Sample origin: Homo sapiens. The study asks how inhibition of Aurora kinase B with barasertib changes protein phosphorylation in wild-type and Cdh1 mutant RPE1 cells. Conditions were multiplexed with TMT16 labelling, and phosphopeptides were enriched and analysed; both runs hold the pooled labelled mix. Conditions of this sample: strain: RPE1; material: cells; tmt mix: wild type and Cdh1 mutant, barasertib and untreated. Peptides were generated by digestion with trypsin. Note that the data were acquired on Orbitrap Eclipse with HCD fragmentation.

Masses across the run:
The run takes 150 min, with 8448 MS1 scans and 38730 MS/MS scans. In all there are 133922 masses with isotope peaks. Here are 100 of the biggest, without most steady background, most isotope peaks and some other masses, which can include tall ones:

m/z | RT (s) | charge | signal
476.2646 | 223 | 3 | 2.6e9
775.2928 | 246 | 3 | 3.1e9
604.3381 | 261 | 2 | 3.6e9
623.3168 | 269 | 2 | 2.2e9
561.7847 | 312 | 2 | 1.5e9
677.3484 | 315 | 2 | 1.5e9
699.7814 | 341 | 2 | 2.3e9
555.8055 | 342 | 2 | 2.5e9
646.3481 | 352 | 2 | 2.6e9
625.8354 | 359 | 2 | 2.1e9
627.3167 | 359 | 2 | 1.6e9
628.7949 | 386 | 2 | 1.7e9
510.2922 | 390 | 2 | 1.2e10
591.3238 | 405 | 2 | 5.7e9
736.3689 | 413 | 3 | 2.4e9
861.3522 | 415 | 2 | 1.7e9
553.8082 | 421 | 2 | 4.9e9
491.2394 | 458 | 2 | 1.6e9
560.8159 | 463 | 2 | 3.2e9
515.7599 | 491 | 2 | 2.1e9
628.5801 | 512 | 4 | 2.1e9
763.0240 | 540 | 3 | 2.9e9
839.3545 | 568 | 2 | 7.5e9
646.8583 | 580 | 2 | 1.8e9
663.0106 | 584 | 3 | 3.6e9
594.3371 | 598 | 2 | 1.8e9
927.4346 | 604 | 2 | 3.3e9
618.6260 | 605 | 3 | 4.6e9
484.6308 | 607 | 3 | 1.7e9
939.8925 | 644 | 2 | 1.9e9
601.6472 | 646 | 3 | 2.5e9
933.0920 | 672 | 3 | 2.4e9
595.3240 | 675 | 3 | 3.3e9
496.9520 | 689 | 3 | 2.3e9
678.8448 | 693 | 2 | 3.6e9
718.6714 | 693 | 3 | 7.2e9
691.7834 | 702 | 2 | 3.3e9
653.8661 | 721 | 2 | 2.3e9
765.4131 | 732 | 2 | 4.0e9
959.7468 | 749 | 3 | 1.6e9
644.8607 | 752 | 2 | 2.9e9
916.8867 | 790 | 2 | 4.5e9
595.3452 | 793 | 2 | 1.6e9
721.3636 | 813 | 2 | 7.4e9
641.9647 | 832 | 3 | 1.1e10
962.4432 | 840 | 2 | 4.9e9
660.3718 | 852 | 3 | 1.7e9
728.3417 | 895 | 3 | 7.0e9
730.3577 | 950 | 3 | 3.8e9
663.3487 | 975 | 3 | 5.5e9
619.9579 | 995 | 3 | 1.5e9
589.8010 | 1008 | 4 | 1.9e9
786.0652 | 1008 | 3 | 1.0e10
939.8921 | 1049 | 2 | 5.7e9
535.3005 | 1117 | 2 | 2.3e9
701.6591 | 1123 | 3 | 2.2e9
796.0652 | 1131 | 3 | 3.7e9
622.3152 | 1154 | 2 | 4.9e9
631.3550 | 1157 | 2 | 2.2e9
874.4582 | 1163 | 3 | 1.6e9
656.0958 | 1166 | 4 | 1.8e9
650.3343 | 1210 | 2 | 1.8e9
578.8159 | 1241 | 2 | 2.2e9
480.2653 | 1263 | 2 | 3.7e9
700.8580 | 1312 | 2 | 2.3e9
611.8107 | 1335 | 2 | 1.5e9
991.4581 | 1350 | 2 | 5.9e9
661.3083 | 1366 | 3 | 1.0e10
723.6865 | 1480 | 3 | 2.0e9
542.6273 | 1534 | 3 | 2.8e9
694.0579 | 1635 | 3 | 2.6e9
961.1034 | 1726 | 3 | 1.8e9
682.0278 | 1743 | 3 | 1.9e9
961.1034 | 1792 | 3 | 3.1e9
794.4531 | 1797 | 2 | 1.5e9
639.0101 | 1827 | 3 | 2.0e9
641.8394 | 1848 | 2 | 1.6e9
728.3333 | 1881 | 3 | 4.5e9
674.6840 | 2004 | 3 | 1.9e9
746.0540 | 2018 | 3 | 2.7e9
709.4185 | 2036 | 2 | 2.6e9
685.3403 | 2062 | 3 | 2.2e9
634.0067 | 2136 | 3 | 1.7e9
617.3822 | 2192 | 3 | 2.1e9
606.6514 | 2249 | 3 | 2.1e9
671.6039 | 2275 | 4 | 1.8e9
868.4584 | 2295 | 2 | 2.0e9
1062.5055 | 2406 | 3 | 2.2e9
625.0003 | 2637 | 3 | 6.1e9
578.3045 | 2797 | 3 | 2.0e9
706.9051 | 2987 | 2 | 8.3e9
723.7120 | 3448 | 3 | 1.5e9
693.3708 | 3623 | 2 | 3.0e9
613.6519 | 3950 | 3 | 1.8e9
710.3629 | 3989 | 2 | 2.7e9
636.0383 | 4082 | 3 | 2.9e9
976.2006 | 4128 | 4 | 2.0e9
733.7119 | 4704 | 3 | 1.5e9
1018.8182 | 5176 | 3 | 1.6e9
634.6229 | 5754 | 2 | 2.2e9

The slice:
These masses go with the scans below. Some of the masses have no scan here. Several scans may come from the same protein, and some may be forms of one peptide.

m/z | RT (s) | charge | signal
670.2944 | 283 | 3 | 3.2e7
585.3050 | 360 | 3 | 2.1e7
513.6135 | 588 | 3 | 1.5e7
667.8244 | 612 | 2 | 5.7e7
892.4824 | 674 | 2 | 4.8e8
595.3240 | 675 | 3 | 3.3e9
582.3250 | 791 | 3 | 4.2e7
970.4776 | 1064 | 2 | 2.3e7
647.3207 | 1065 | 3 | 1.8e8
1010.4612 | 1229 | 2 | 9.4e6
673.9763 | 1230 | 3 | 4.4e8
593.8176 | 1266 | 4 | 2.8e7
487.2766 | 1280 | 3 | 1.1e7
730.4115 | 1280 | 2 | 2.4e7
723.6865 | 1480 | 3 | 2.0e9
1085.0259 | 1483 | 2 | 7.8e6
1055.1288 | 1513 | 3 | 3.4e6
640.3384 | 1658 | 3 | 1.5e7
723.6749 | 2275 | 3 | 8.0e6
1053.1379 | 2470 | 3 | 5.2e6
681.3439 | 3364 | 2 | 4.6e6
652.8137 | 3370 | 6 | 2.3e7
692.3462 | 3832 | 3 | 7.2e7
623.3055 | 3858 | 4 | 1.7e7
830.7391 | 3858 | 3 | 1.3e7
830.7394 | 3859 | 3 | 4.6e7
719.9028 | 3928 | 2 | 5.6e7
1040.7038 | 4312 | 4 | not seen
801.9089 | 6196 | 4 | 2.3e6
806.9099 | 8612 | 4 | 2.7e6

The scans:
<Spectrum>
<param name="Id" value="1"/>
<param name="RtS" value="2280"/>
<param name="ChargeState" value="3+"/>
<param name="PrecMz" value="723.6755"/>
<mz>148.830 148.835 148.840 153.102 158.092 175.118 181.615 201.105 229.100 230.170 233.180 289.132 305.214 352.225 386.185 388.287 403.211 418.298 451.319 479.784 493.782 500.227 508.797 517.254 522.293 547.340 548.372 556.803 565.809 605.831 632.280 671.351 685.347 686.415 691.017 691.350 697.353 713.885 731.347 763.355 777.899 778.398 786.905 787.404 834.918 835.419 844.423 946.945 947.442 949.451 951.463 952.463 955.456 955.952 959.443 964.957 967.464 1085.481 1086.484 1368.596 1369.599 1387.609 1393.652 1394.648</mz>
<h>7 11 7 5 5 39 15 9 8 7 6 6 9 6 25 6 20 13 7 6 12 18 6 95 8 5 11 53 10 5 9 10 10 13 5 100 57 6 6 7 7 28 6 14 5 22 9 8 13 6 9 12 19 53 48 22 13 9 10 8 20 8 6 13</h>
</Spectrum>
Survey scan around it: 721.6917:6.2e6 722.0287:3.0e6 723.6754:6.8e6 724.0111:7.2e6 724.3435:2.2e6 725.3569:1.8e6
Proposed sequence: (+304.21)-IERPGEGS(+79.97)PMVDNPMR (99%)
Peak annotations: 517.25 [y4], 556.80 [b8-H3PO4(2+)], 959.44 [y8], 175.12 [y1], 386.19 [y3-NH3], 403.21 [y3], 500.23 [y4-NH3], 686.42 [b3-NH3], 418.30 [b1], 493.78 [b6(2+)], 1086.48 [y10-H3PO4 isotope], 201.11 [PM-CO internal], 1085.48 [y10-H3PO4], 632.28 [y5], 305.21 [tag ion], 522.29 [b7(2+)], 229.10 [PM internal], 1368.60 [y13-H3PO4], 777.90 [b12-H3PO4(2+)], 731.35 [y6], 289.13 [y2-NH3], 352.23 [b3(2+)], 691.02 [parent-H3PO4(3+)], 158.09 [y1-NH3], 547.34 [b2], 834.92 [b13-H3PO4(2+)]

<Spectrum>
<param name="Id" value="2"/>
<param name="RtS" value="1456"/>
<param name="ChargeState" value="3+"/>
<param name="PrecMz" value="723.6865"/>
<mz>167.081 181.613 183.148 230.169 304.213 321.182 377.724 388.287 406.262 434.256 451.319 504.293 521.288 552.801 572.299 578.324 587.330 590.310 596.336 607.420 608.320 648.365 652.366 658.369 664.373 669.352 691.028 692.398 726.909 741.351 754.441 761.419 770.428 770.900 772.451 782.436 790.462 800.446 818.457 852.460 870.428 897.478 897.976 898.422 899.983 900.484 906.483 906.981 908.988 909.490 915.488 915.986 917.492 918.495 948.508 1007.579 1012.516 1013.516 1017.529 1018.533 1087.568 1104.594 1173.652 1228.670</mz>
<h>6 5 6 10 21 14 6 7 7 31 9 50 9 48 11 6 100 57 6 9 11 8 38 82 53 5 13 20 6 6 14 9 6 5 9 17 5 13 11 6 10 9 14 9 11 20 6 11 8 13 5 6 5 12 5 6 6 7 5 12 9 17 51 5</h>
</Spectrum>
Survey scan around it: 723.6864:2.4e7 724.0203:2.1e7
Proposed sequence: (+304.21)-ESS(+79.97)PIPS(+79.97)PTSDRK(+304.21) (98%)
Peak annotations: 587.33 [y8-H3PO4(2+)], 590.31 [b3-H3PO4], 1173.65 [y8-H3PO4], 504.29 [y6(2+)], 434.26 [b1], 304.21 [y2(2+)], 692.40 [y10-H3PO4(2+)], 800.45 [b5-H3PO4], 691.03 [parent-H3PO4(3+)], 870.43 [a5], 898.42 [b5], 607.42 [y2], 521.29 [b2], 451.32 [y1], 406.26 [a1], 1007.58 [y6]

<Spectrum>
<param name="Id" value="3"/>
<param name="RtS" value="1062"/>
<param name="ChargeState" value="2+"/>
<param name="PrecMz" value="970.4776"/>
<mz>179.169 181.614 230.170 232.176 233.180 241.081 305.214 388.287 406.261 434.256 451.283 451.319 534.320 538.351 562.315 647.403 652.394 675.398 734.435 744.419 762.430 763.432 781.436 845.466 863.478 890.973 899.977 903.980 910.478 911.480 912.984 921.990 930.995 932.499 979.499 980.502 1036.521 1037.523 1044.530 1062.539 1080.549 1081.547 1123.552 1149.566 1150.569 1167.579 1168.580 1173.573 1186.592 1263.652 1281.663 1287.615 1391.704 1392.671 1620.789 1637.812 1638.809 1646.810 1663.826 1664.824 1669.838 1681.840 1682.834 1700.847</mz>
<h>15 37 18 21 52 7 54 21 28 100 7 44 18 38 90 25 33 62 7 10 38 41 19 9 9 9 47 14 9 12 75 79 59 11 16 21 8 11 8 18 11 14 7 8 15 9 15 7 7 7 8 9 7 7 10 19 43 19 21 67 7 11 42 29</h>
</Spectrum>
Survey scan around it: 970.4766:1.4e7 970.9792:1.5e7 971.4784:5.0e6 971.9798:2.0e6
Proposed sequence: (+304.21)-EQLSTS(+79.97)EENSK(+304.21) (99%)
Peak annotations: 434.26 [b1], 562.32 [b2], 675.40 [b3], 305.21 [tag ion], 451.32 [y1], 763.43 [y4-H2O], 538.35 [y2], 762.43 [b4], 652.39 [y3], 406.26 [a1], 647.40 [a3], 781.44 [y4], 534.32 [a2], 979.50 [y6-H3PO4], 1081.55 [y7-H3PO4 isotope], 932.50 [b6-H3PO4], 1080.55 [y7-H3PO4], 744.42 [b4-H2O], 863.48 [b5], 1167.58 [y8-H3PO4], 910.48 [y5], 845.47 [b5-H2O], 734.44 [a4]

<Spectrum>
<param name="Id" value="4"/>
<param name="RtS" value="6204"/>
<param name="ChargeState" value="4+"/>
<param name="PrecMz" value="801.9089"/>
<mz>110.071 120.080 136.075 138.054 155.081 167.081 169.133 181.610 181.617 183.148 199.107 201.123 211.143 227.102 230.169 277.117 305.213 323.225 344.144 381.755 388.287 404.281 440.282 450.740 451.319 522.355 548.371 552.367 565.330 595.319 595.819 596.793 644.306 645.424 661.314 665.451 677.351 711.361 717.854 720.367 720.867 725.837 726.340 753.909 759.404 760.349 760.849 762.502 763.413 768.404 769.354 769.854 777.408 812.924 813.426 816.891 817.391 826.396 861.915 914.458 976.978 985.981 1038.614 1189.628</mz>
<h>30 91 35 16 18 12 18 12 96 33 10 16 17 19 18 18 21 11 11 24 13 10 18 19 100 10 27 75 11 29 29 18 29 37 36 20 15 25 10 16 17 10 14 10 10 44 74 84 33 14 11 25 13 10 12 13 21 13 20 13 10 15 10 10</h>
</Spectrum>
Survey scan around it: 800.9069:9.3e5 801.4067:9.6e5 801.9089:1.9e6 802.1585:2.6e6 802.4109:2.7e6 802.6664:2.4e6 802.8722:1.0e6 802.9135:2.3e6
Proposed sequence: (+304.21)-RISAC(+57.02)LS(+79.97)DYSLASDSGVFEPLTK(+304.21) (75%); (+304.21)-RIS(+79.97)AC(+57.02)LSDYSLASDSGVFEPLTK(+304.21) (15%)
The fragments leave the site open.
Peak annotations (best match): 451.32 [y1], 120.08 [imm F], 762.50 [y4], 552.37 [y2], 760.85 [b10-H2O(2+) isotope], 760.35 [b10-H2O(2+)], 136.08 [imm Y], 183.15 [PL-CO internal], 644.31 [b8(2+)], 595.82 [b8-H3PO4(2+) isotope], 595.32 [b8-H3PO4(2+)], 381.76 [y4(2+)], 817.39 [b11-H2O(2+) isotope], 305.21 [tag ion], 665.45 [y3], 227.10 [EP internal], 277.12 [FE internal], 211.14 [PL internal], 720.87 [b10-H3PO4(2+) isotope], 720.37 [b10-H3PO4(2+)], 201.12 [IS internal], 726.34 [b9(2+) isotope], 777.41 [parent-H3PO4(4+)], 816.89 [b11-H2O(2+)], 769.35 [b10(2+)], 199.11 [EP-CO internal], 725.84 [b9(2+)], 1189.63 [b8-H3PO4], 1038.61 [y6]

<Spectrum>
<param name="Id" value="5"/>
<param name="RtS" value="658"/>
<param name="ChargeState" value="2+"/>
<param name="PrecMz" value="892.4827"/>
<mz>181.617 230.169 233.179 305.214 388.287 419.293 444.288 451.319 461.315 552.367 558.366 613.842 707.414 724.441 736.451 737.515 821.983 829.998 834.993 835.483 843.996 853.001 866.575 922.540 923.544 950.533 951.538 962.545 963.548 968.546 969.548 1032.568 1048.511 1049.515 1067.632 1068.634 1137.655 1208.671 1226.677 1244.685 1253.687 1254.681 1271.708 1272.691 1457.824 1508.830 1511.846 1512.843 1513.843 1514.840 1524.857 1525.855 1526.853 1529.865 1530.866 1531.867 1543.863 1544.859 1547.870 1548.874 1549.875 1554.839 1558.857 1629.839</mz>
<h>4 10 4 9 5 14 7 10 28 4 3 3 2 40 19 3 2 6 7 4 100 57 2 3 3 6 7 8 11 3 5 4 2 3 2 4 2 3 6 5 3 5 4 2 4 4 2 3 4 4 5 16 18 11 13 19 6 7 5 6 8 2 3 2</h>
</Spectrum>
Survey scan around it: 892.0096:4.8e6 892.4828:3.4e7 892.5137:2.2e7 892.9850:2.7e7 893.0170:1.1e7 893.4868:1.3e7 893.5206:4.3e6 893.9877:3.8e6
Proposed sequence: (+304.21)-RPPS(+79.97)PEPSTK(+304.21) (99%)
Peak annotations: 724.44 [b4-H3PO4], 461.32 [b1], 736.45 [y4], 451.32 [y1], 305.21 [tag ion], 962.55 [y6], 950.53 [b6-H3PO4], 552.37 [y2], 1049.52 [b6 isotope], 558.37 [b2], 1048.51 [b6]

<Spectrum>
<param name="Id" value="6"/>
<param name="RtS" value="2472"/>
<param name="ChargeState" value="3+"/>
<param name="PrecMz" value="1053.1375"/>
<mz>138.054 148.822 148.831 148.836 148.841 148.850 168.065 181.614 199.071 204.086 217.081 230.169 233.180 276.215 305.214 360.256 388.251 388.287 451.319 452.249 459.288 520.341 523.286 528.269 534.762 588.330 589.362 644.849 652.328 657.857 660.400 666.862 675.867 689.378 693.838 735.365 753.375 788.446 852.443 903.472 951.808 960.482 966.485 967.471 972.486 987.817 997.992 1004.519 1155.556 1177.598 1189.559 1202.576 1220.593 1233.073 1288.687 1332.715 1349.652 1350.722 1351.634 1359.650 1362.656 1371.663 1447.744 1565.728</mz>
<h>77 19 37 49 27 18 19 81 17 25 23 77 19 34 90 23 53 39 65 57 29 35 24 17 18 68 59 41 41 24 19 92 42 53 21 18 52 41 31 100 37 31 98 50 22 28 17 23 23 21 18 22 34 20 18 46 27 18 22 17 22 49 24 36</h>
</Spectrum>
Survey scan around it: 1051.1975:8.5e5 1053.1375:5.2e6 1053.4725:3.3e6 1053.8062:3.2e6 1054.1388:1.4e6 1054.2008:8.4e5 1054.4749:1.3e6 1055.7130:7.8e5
Proposed sequence: (+304.21)-M(+15.99)AETVDTS(+79.97)EMVNGATEQRTSS(+79.97)K(+304.21) at M+1 (45%); (+304.21)-M(+15.99)AETVDTSEMVNGATEQRTS(+79.97)S(+79.97)K(+304.21) at M+1 (10%); (+304.21)-M(+15.99)AETVDT(+79.97)SEMVNGATEQRTSS(+79.97)K(+304.21) at M+1 (5%); another sequence or form (40%)
The fragments leave the site open.
Peak annotations (best match): 903.47 [b6-CH4SO], 305.21 [tag ion], 588.33 [b3-CH4SO], 451.32 [y1], 452.25 [b1], 689.38 [b4-CH4SO], 753.38 [b4], 967.47 [b6], 675.87 [y10-H3PO4(2+)], 652.33 [b3], 788.45 [b5-CH4SO], 520.34 [y2-H3PO4], 852.44 [b5], 459.29 [b2-CH4SO], 523.29 [b2], 1004.52 [b7-CH4SO], 1202.58 [y7-NH3], 1350.72 [y10-H3PO4], 735.37 [b4-H2O]

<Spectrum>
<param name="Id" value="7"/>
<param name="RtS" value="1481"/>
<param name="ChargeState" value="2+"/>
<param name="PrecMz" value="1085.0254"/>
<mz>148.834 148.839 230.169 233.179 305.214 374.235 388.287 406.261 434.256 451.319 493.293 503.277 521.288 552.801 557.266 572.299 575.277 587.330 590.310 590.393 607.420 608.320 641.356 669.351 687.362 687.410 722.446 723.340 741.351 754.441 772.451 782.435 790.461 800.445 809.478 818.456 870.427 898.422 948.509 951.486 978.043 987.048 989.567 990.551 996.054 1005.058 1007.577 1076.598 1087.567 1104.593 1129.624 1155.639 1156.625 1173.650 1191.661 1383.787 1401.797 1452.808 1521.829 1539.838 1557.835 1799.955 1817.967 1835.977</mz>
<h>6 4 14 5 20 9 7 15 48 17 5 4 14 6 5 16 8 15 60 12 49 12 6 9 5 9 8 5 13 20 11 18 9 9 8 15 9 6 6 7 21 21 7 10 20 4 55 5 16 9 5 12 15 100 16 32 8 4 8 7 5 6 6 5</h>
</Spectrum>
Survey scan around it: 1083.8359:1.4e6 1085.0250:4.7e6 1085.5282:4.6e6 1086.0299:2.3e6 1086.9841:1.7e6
The same neutral mass as scan 2, at another charge and at about the same time. Recurring here: that scan's b1, b2, b5, y1, y2 and y6.
Proposed sequence: (+304.21)-ESS(+79.97)PIPS(+79.97)PTSDRK(+304.21) (99%)
Peak annotations: 1173.65 [y8-H3PO4], 590.31 [b3-H3PO4], 1007.58 [y6], 607.42 [y2], 434.26 [b1], 1383.79 [y10-H3PO4], 305.21 [tag ion], 451.32 [y1], 406.26 [a1], 587.33 [y8-H3PO4(2+)], 521.29 [b2], 590.39 [y2-NH3], 990.55 [y6-NH3], 870.43 [a5], 800.45 [b5-H3PO4], 809.48 [y4], 722.45 [y3], 989.57 [y6-H2O], 898.42 [b5], 687.36 [b4-H3PO4], 1076.60 [y7-H3PO4], 493.29 [a2], 557.27 [PTSDR internal], 503.28 [b2-H2O]

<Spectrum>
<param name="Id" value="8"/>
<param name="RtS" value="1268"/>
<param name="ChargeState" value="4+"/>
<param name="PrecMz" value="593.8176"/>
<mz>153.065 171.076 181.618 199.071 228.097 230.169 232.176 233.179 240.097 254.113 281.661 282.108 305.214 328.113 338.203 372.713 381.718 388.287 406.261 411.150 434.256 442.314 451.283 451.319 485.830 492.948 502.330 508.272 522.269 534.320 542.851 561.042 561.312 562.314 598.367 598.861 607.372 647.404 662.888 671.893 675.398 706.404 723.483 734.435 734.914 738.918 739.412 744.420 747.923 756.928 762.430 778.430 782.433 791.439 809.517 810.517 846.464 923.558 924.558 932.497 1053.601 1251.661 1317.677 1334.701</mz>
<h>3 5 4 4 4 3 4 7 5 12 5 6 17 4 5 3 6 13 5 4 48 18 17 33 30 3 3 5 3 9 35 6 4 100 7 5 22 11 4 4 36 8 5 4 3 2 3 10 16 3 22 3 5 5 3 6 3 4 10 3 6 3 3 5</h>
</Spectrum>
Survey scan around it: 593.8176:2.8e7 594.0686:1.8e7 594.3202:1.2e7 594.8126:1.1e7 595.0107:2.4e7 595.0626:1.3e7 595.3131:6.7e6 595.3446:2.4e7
Against scan 3, the neutral mass is about 432.30 Da heavier. Recurring here: scan 3's b1, b2, b3, b4 and y1.
Proposed sequence: (+304.21)-EQLSTS(+79.97)EENSK(+304.21)K(+304.21) (98%)
Peak annotations: 562.31 [b2], 434.26 [b1], 675.40 [b3], 542.85 [y4(2+)], 451.32 [y1], 485.83 [y3(2+)], 607.37 [y5(2+)], 762.43 [b4], 442.31 [y2(2+)], 305.21 [tag ion], 647.40 [a3], 744.42 [b4-H2O], 534.32 [a2], 706.40 [y7-H3PO4(2+)], 598.37 [y5-H2O(2+)], 406.26 [a1], 598.86 [y5-NH3(2+)], 671.89 [y6(2+)], 734.44 [a4], 662.89 [y6-H2O(2+)], 932.50 [b6-H3PO4], 756.93 [y8-H3PO4(2+)]

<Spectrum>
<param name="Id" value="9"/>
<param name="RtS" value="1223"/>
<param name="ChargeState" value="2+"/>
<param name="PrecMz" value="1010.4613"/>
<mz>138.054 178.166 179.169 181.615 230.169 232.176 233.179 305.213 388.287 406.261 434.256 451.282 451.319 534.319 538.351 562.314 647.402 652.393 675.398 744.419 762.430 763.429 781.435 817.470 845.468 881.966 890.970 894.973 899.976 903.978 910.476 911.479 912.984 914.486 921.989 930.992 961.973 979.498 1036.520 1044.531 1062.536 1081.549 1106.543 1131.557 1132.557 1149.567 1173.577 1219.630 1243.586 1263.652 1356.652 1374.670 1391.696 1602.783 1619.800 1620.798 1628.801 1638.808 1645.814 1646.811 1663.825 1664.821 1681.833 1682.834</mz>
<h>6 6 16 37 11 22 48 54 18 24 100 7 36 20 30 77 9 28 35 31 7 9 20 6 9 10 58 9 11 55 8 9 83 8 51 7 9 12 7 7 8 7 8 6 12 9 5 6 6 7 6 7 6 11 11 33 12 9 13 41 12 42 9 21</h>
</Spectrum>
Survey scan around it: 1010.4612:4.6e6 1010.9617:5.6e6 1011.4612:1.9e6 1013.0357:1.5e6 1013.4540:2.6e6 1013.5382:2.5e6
Relative to scan 3, this peptide measures about 79.97 Da heavier. Shared peaks include that scan's b2, b3, b4, y1, y2, y3, y4 and y5.
Proposed sequence: (+304.21)-EQLST(+79.97)S(+79.97)EENSK(+304.21) (90%); (+304.21)-EQLS(+79.97)TS(+79.97)EENSK(+304.21) (5%)
The fragments leave the site open.
Peak annotations (best match): 434.26 [b1], 562.31 [b2], 305.21 [tag ion], 451.32 [y1], 675.40 [b3], 744.42 [b4-H2O], 538.35 [y2], 652.39 [y3], 406.26 [a1], 534.32 [a2], 781.44 [y4], 979.50 [y6-H3PO4], 911.48 [y5 isotope], 763.43 [y4-H2O], 647.40 [a3], 845.47 [b5-H3PO4], 910.48 [y5], 762.43 [b4]

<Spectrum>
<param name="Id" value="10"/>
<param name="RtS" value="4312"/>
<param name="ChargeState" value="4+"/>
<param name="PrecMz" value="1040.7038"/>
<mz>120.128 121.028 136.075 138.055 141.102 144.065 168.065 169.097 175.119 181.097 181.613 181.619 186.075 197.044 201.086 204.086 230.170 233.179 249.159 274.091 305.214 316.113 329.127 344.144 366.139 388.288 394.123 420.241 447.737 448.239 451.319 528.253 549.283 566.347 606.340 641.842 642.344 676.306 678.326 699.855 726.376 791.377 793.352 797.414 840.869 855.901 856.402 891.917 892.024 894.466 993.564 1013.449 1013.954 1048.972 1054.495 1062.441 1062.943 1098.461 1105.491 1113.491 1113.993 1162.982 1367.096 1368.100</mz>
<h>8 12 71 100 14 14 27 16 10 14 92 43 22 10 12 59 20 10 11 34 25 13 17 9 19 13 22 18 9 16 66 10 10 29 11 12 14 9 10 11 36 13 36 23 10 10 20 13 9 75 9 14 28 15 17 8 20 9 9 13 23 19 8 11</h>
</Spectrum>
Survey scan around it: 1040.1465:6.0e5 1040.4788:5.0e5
Proposed sequence: (+304.21)-DEEDGK(+304.21)DS(+79.97)DEAEDAELYDDLYC(+57.02)PAC(+57.02)DK(+304.21) (99%)
Peak annotations: 894.47 [y5], 136.08 [imm Y], 451.32 [y1], 726.38 [y3], 793.35 [b4], 566.35 [y2], 1013.95 [b13-H3PO4(2+) isotope], 305.21 [tag ion], 797.41 [y4], 1113.99 [b15-H3PO4(2+) isotope], 394.12 [YDD internal], 1062.94 [b13(2+) isotope], 420.24 [b1], 329.13 [C(+57.02)PA internal], 1054.50 [y6], 1048.97 [b14-H3PO4(2+)], 1013.45 [b13-H3PO4(2+)], 642.34 [b6(2+) isotope], 791.38 [b9-H3PO4(2+)], 316.11 [DEA internal], 1113.49 [b15-H3PO4(2+)], 641.84 [b6(2+)], 549.28 [b2], 855.90 [b10-H3PO4(2+)], 678.33 [b3], 344.14 [DDL internal], 447.74 [y5(2+)], 1062.44 [b13(2+)]

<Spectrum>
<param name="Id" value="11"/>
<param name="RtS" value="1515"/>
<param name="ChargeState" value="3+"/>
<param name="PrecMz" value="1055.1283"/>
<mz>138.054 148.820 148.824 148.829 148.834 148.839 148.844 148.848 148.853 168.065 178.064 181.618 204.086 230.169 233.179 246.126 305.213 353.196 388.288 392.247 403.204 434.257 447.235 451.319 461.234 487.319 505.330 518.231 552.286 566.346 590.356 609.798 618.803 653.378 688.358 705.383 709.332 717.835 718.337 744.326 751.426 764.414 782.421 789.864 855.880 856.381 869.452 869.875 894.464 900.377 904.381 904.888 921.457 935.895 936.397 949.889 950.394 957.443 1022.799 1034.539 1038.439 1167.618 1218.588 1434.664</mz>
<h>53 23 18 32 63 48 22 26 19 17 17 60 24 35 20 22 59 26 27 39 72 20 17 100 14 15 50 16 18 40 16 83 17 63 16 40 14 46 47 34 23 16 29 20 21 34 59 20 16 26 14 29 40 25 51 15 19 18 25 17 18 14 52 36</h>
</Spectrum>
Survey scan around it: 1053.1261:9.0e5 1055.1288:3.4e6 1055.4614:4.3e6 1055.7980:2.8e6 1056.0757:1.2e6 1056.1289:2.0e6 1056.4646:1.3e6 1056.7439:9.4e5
Proposed sequence: (+304.21)-ERDSELS(+79.97)DTDSGC(+57.02)C(+57.02)LGQSESDK(+304.21) (98%)
Peak annotations: 451.32 [y1], 609.80 [b8-H3PO4(2+)], 653.38 [y3], 869.45 [y5], 305.21 [tag ion], 1218.59 [b8-H3PO4], 718.34 [b10-H3PO4(2+) isotope], 717.84 [b10-H3PO4(2+)], 705.38 [b3], 566.35 [y2], 921.46 [b5], 1434.66 [b10-H3PO4], 782.42 [y4], 353.20 [b3(2+)], 434.26 [b1], 789.86 [b12-H3PO4(2+)], 869.88 [b13-H3PO4(2+)], 950.39 [b14-H3PO4(2+) isotope], 552.29 [b7-H3PO4(2+)], 1034.54 [b6], 764.41 [y4-H2O], 688.36 [b3-NH3], 590.36 [b2], 949.89 [b14-H3PO4(2+)], 1167.62 [y8], 461.23 [b5(2+)]

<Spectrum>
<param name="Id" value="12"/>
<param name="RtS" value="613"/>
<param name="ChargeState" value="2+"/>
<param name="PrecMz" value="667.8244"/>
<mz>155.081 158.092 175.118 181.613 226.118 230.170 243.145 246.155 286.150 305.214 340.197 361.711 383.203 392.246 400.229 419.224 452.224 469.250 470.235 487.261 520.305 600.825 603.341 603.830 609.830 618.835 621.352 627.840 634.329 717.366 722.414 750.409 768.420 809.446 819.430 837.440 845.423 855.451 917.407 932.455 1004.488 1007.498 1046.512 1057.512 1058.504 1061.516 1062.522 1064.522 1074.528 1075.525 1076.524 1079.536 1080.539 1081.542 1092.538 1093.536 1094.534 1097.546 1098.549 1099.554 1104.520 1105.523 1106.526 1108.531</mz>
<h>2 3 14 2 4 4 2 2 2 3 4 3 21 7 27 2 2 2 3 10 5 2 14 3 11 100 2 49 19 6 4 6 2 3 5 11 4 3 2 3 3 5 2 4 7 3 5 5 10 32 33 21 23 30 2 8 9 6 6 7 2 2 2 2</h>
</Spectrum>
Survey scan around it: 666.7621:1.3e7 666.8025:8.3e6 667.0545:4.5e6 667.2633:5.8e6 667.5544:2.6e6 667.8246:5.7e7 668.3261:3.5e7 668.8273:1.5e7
Proposed sequence: (+304.21)-SQT(+79.97)FSPGAR (95%)
Peak annotations: 618.84 [parent-H3PO4(2+)], 400.23 [y4], 383.20 [y4-NH3], 634.33 [y6], 175.12 [y1], 603.34 [b3-H3PO4], 837.44 [b5-H3PO4], 487.26 [y5], 392.25 [b1], 717.37 [y7-H3PO4], 750.41 [b4-H3PO4], 520.31 [b2], 845.42 [y8-H3PO4], 226.12 [PGA internal], 305.21 [tag ion], 470.24 [y5-NH3], 158.09 [y1-NH3], 469.25 [y5-H2O], 155.08 [PG internal], 286.15 [y3-NH3], 246.16 [y2], 917.41 [b5-H2O]

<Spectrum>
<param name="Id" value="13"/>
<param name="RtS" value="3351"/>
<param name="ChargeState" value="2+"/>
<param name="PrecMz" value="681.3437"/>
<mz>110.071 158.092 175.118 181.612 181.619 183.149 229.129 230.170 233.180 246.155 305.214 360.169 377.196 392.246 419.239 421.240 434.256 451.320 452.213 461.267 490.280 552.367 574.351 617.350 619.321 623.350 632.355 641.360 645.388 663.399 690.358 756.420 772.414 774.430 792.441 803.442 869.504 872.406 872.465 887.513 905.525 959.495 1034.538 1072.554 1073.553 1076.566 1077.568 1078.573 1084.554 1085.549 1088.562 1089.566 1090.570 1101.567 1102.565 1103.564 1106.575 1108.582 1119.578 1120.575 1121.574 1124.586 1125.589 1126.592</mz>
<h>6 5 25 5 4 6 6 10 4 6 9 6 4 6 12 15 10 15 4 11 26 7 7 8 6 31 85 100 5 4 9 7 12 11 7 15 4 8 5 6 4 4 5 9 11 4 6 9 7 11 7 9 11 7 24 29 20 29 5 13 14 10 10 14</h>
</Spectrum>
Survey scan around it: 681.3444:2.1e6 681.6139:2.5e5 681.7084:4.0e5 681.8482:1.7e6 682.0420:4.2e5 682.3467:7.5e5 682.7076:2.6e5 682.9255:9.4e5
Proposed sequence: (+304.21)-SS(+79.97)LAELMAR (99%)
Peak annotations: 632.36 [parent-H3PO4(2+)], 490.28 [y4], 175.12 [y1], 803.44 [y7], 774.43 [b5-H3PO4], 461.27 [b2-H3PO4], 690.36 [y6], 305.21 [tag ion], 872.41 [b5], 574.35 [b3-H3PO4], 360.17 [y3-NH3], 887.51 [b6-H3PO4], 619.32 [y5], 246.16 [y2], 392.25 [b1], 229.13 [y2-NH3], 645.39 [b4-H3PO4], 158.09 [y1-NH3], 872.47 [y8-H3PO4], 377.20 [y3]

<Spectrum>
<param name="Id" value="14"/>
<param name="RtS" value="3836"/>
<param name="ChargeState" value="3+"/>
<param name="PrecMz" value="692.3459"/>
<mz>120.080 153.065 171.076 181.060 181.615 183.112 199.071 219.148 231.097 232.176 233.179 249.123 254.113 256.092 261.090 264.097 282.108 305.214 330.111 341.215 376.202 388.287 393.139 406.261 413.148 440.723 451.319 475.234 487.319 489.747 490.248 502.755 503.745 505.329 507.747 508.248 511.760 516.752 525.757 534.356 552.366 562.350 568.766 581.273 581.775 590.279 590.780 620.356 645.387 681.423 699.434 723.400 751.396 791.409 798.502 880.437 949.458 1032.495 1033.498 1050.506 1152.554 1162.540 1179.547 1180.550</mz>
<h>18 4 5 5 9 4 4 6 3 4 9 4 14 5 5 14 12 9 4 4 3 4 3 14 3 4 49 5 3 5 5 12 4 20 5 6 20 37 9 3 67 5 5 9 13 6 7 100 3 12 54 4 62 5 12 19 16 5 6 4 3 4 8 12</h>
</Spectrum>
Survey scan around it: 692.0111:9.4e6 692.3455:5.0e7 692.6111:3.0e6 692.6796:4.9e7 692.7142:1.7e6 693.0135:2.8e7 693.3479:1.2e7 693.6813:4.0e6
Proposed sequence: (+304.21)-TVDMES(+79.97)TEVFTK(+304.21) (98%)
Peak annotations: 620.36 [b3], 552.37 [y2], 751.40 [b4], 699.43 [y3], 451.32 [y1], 505.33 [b2], 880.44 [b5], 120.08 [imm F], 949.46 [b6-H3PO4], 406.26 [b1], 798.50 [y4], 1180.55 [b8-H3PO4 isotope], 681.42 [y3-H2O], 305.21 [tag ion], 1179.55 [b8-H3PO4], 261.09 [ME internal], 1050.51 [b7-H3PO4], 341.22 [y3-H2O(2+)], 723.40 [a4], 249.12 [FT internal], 534.36 [y2-H2O], 231.10 [TE internal], 487.32 [b2-H2O]

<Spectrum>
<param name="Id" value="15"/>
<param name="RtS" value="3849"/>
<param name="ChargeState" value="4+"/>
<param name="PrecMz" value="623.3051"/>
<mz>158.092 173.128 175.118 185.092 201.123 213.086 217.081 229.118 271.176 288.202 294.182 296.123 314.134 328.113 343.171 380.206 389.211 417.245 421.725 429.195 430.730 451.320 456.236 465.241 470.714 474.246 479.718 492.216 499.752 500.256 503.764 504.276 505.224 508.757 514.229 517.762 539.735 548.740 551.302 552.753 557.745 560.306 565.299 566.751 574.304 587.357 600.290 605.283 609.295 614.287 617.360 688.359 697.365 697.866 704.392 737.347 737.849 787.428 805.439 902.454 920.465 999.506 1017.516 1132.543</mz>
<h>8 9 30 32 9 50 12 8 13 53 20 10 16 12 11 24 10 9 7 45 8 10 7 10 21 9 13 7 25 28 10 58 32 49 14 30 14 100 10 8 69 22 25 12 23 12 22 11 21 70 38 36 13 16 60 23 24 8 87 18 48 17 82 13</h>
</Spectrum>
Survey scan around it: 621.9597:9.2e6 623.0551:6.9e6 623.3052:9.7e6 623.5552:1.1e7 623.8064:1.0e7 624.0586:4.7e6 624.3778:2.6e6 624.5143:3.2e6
Proposed sequence: (+304.21)-RGS(+79.97)GDTSSLIDPDTSLSELR (99%)
Peak annotations: 805.44 [y7], 1017.52 [y9], 614.29 [b9-H2O(2+)], 557.75 [b8-H2O(2+)], 704.39 [y6], 504.28 [y4], 288.20 [y2], 213.09 [DP internal], 920.47 [y8], 429.20 [b5(2+)], 617.36 [y5], 688.36 [b11-H3PO4(2+)], 185.09 [DP-CO internal], 175.12 [y1], 517.76 [b8-H3PO4(2+)], 500.26 [y9-H2O(2+)], 737.85 [b11(2+) isotope], 380.21 [b5-H3PO4(2+)], 574.30 [b9-H3PO4(2+)], 737.35 [b11(2+)], 470.71 [b6-H2O(2+)], 294.18 [b3-H3PO4(2+)], 902.45 [y8-H2O], 999.51 [y9-H2O], 314.13 [PDT internal], 514.23 [b7-H2O(2+)], 479.72 [b6(2+)], 1132.54 [y10], 271.18 [y2-NH3], 566.75 [b8(2+)], 328.11 [DPD internal], 217.08 [DT internal], 587.36 [b3-H3PO4], 343.17 [b3(2+)], 296.12 [PDT-H2O internal], 417.25 [y3], 474.25 [b7-H3PO4(2+)], 173.13 [SL-CO internal], 201.12 [SL internal], 787.43 [y7-H2O], 229.12 [ID internal], 430.73 [b6-H3PO4(2+)], 158.09 [y1-NH3]

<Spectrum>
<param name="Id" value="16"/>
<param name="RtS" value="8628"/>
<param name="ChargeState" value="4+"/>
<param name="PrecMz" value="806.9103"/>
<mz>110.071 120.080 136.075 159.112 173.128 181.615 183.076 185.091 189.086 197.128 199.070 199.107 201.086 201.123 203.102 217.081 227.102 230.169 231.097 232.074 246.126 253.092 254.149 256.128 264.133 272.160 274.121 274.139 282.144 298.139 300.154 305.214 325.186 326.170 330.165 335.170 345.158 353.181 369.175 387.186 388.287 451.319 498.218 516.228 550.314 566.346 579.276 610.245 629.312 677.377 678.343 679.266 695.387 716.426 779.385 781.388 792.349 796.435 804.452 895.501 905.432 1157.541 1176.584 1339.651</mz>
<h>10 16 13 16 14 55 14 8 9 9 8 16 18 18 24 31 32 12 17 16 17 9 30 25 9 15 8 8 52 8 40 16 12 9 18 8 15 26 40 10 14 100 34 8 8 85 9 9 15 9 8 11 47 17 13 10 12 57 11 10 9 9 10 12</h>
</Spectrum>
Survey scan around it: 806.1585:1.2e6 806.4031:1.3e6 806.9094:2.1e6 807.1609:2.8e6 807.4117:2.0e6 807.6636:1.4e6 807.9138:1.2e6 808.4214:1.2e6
Proposed sequence: (+42.01)-ASVSELAC(+57.02)IYSALILHDDEVTVTEDK(+304.21) (90%)
Peak annotations: 451.32 [y1], 566.35 [y2], 796.44 [y4], 282.14 [b3-H2O], 695.39 [y3], 300.15 [b3], 369.18 [b4-H2O], 498.22 [b5-H2O], 217.08 [SE internal], 256.13 [SVS-H2O internal], 203.10 [TE-CO internal], 201.12 [VT internal], 201.09 [b2], 330.17 [SEL internal], 246.13 [C(+57.02)I-CO internal], 231.10 [TE internal], 305.21 [tag ion], 232.07 [AC(+57.02) internal], 345.16 [LAC(+57.02) internal], 272.16 [a3], 629.31 [b6], 183.08 [b2-H2O], 173.13 [VT-CO internal], 136.08 [imm Y], 895.50 [y5], 110.07 [imm H], 387.19 [b4], 677.38 [y3-H2O], 189.09 [SE-CO internal], 253.09 [HD internal], 199.07 [SE-H2O internal], 274.12 [C(+57.02)I internal], 274.14 [SVS internal], 516.23 [b5]

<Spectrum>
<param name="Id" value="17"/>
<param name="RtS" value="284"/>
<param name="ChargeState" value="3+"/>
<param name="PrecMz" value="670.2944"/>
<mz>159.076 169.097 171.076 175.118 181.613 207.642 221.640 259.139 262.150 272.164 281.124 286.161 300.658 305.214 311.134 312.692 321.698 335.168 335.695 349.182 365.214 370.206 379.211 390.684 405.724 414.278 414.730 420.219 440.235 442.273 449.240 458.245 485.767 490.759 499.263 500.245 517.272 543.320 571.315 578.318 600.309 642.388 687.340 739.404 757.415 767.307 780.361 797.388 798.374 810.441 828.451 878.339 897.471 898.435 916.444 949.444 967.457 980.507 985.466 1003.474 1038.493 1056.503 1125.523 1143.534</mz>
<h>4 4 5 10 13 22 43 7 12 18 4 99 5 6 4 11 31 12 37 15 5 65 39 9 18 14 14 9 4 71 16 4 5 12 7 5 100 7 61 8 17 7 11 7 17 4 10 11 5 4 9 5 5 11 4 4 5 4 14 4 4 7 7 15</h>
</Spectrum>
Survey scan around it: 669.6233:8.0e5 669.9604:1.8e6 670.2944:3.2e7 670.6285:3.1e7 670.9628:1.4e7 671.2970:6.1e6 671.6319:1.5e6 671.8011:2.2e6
Proposed sequence: (+304.21)-HEVSAS(+79.97)TQST(+79.97)PASSR (95%)
Peak annotations: 517.27 [y5], 286.16 [b2(2+)], 442.27 [b1], 370.21 [b4-H2O(2+)], 571.32 [b2], 221.64 [b1(2+)], 379.21 [b4(2+)], 335.70 [b3(2+)], 405.72 [b5-H2O(2+)], 600.31 [y6-H3PO4], 757.42 [b4], 449.24 [b6-H3PO4(2+)], 349.18 [y3], 414.73 [b5(2+)], 414.28 [a1], 262.15 [y2], 687.34 [y7-H3PO4], 175.12 [y1], 828.45 [b5], 420.22 [y4], 642.39 [a3], 499.26 [y5-H2O], 543.32 [a2], 739.40 [b4-H2O], 259.14 [y5(2+)], 305.21 [tag ion], 500.25 [y5-NH3], 897.47 [b6-H3PO4], 300.66 [y6-H3PO4(2+)], 767.31 [y7-H2O], 810.44 [b5-H2O], 159.08 [SA internal], 169.10 [PA internal], 916.44 [y9-H3PO4]

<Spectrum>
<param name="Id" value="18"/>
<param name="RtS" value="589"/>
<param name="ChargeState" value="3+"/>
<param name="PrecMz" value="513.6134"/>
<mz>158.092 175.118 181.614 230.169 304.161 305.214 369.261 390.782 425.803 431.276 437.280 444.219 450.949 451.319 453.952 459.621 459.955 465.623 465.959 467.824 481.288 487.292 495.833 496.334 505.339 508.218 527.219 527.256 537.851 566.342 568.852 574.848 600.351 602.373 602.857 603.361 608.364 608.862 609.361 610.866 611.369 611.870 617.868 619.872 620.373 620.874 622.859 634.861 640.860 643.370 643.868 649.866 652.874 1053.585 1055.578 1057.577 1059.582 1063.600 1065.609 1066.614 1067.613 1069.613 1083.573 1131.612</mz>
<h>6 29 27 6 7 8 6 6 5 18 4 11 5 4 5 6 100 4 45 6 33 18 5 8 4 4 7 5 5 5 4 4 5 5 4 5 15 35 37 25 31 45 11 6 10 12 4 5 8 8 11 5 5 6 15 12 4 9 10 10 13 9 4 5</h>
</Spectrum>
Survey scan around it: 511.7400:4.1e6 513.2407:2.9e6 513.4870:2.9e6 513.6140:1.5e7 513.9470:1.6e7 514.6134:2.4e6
Proposed sequence: (+304.21)-K(+304.21)LT(+79.97)GM(+15.99)ER (90%)
Peak annotations: 175.12 [y1], 444.22 [y4-CH4SO], 305.21 [tag ion], 304.16 [y2], 369.26 [b1(2+)], 158.09 [y1-NH3], 495.83 [b4-H3PO4(2+)], 425.80 [b2(2+)], 508.22 [y4]

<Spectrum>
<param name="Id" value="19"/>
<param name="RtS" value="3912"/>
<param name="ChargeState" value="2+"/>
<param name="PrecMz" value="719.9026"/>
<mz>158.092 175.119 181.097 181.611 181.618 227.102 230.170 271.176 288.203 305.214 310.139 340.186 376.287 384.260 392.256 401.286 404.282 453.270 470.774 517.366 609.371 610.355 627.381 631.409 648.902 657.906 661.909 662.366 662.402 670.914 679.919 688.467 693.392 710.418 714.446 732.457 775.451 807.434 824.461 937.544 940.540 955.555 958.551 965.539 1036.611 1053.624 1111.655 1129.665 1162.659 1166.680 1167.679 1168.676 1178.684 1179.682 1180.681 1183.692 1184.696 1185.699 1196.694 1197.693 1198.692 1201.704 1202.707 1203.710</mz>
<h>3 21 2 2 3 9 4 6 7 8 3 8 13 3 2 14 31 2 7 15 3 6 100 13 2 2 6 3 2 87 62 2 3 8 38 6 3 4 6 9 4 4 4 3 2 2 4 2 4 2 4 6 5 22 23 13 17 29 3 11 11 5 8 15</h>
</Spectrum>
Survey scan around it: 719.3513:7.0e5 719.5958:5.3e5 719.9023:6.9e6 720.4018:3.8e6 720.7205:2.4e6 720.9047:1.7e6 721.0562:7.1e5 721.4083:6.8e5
Proposed sequence: (+304.21)-VINT(+79.97)PEILR (99%)
Peak annotations: 627.38 [y5], 670.91 [parent-H3PO4(2+)], 714.45 [b4-H3PO4], 404.28 [b1], 175.12 [y1], 517.37 [b2], 401.29 [y3], 376.29 [a1], 631.41 [b3], 937.54 [y8-H3PO4], 227.10 [PE internal], 340.19 [PEI internal], 710.42 [y6-H3PO4], 305.21 [tag ion], 288.20 [y2], 824.46 [y7-H3PO4], 610.36 [y5-NH3], 271.18 [y2-NH3], 940.54 [b6-H3PO4], 609.37 [y5-H2O], 384.26 [y3-NH3], 158.09 [y1-NH3], 453.27 [PEIL internal], 1053.62 [b7-H3PO4]

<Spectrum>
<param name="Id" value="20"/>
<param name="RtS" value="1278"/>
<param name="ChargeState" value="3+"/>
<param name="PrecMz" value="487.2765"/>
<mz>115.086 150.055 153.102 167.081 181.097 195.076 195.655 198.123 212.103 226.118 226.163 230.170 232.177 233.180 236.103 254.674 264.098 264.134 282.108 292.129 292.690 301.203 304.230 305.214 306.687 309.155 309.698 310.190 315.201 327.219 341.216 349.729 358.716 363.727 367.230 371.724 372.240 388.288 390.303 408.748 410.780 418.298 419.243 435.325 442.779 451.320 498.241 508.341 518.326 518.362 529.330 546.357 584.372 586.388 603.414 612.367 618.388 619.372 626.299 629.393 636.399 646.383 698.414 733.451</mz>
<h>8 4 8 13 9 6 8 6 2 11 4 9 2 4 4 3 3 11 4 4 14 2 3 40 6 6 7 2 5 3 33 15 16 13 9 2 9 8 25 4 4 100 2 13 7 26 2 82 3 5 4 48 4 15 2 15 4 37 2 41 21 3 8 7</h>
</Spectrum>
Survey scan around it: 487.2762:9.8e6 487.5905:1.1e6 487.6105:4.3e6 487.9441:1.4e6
Proposed sequence: (+304.21)-LQT(+79.97)PQGK(+304.21) (99%)
Peak annotations: 418.30 [b1], 508.34 [y2], 546.36 [b2], 629.39 [b3-H3PO4], 305.21 [tag ion], 619.37 [y3-NH3], 451.32 [y1], 390.30 [a1], 636.40 [y3], 358.72 [y4-NH3(2+)], 226.12 [PQ internal], 367.23 [y4(2+)], 733.45 [y4], 198.12 [PQ-CO internal], 518.36 [a2], 618.39 [y3-H2O], 529.33 [b2-NH3], 408.75 [y5-H3PO4(2+)], 226.16 [y1(2+)], 254.67 [y2(2+)], 310.19 [y3-NH3(2+)]

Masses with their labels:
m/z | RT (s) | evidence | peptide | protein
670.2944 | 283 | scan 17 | (+304.21)-HEVSAS(+79.97)TQST(+79.97)PASSR | SPTBN1
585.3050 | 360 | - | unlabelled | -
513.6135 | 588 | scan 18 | (+304.21)-K(+304.21)LT(+79.97)GM(+15.99)ER | SPTBN1
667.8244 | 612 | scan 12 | (+304.21)-SQT(+79.97)FSPGAR | WWC3
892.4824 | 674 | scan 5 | (+304.21)-RPPS(+79.97)PEPSTK(+304.21) | SPTBN1
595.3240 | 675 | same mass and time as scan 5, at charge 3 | (+304.21)-RPPS(+79.97)PEPSTK(+304.21) | SPTBN1
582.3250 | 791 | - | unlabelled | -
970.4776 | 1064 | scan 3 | (+304.21)-EQLSTS(+79.97)EENSK(+304.21) | CSN1S2 of Bos taurus, a contaminant
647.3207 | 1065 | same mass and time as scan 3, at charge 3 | (+304.21)-EQLSTS(+79.97)EENSK(+304.21) | CSN1S2 of Bos taurus, a contaminant
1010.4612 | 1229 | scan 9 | (+304.21)-EQLST(+79.97)S(+79.97)EENSK(+304.21) (site uncertain) | CSN1S2 of Bos taurus, a contaminant
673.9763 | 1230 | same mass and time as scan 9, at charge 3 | (+304.21)-EQLST(+79.97)S(+79.97)EENSK(+304.21) (site uncertain) | CSN1S2 of Bos taurus, a contaminant
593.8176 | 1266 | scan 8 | (+304.21)-EQLSTS(+79.97)EENSK(+304.21)K(+304.21) | CSN1S2 of Bos taurus, a contaminant
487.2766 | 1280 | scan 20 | (+304.21)-LQT(+79.97)PQGK(+304.21) | ADAM19
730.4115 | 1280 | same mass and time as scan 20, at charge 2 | (+304.21)-LQT(+79.97)PQGK(+304.21) | ADAM19
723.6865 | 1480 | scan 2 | (+304.21)-ESS(+79.97)PIPS(+79.97)PTSDRK(+304.21) | SPTBN1
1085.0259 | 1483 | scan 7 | (+304.21)-ESS(+79.97)PIPS(+79.97)PTSDRK(+304.21) | SPTBN1
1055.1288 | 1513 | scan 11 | (+304.21)-ERDSELS(+79.97)DTDSGC(+57.02)C(+57.02)LGQSESDK(+304.21) | UHRF1
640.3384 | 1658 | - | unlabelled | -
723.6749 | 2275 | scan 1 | (+304.21)-IERPGEGS(+79.97)PMVDNPMR | UHRF1
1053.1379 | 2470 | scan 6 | (+304.21)-M(+15.99)AETVDTS(+79.97)EMVNGATEQRTSS(+79.97)K(+304.21) at M+1 (only a guess) | SPTBN1, if the peptide is right
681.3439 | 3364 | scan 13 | (+304.21)-SS(+79.97)LAELMAR | WWC3
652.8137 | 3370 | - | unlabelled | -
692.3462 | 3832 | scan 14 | (+304.21)-TVDMES(+79.97)TEVFTK(+304.21) | CSN1S2 of Bos taurus, a contaminant
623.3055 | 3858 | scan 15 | (+304.21)-RGS(+79.97)GDTSSLIDPDTSLSELR | LRRFIP2
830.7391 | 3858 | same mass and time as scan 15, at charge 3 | (+304.21)-RGS(+79.97)GDTSSLIDPDTSLSELR | LRRFIP2
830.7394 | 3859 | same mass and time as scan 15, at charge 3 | (+304.21)-RGS(+79.97)GDTSSLIDPDTSLSELR | LRRFIP2
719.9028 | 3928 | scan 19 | (+304.21)-VINT(+79.97)PEILR | ADAM19
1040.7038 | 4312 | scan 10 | (+304.21)-DEEDGK(+304.21)DS(+79.97)DEAEDAELYDDLYC(+57.02)PAC(+57.02)DK(+304.21) | DNAJC21
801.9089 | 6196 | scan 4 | (+304.21)-RISAC(+57.02)LS(+79.97)DYSLASDSGVFEPLTK(+304.21) (site uncertain) | WWC3
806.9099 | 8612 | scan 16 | (+42.01)-ASVSELAC(+57.02)IYSALILHDDEVTVTEDK(+304.21) | RPLP1

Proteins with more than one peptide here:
- Scans 1 and 11: 2 peptides of E3 ubiquitin-protein ligase UHRF1 (UHRF1, Q96T88). These scans cover residues 85-106 and 280-295 of its 793 residues.
- Scans 2, 5, 7, 17 and 18: 4 peptides of Spectrin beta chain, non-erythrocytic 1 (SPTBN1, Q01082). These scans cover residues 997-1003, 2099-2108, 2163-2175 and 2311-2325 of its 2364 residues. Scan 6 may belong here too.
- Scans 3, 8, 9 and 14: 3 peptides of Alpha-S2-casein (CSN1S2, P02663, Bos taurus), a common contaminant. These scans cover residues 141-164 of its 222 residues.
- Scans 4, 12 and 13: 3 peptides of Protein WWC3 (WWC3, Q9ULE0). These scans cover residues 685-707, 1031-1039 and 1080-1088 of its 1216 residues.
- Scans 19 and 20: 2 peptides of Disintegrin and metalloproteinase domain-containing protein 19 (ADAM19, Q9H013). These scans cover residues 767-773 and 776-784 of its 955 residues.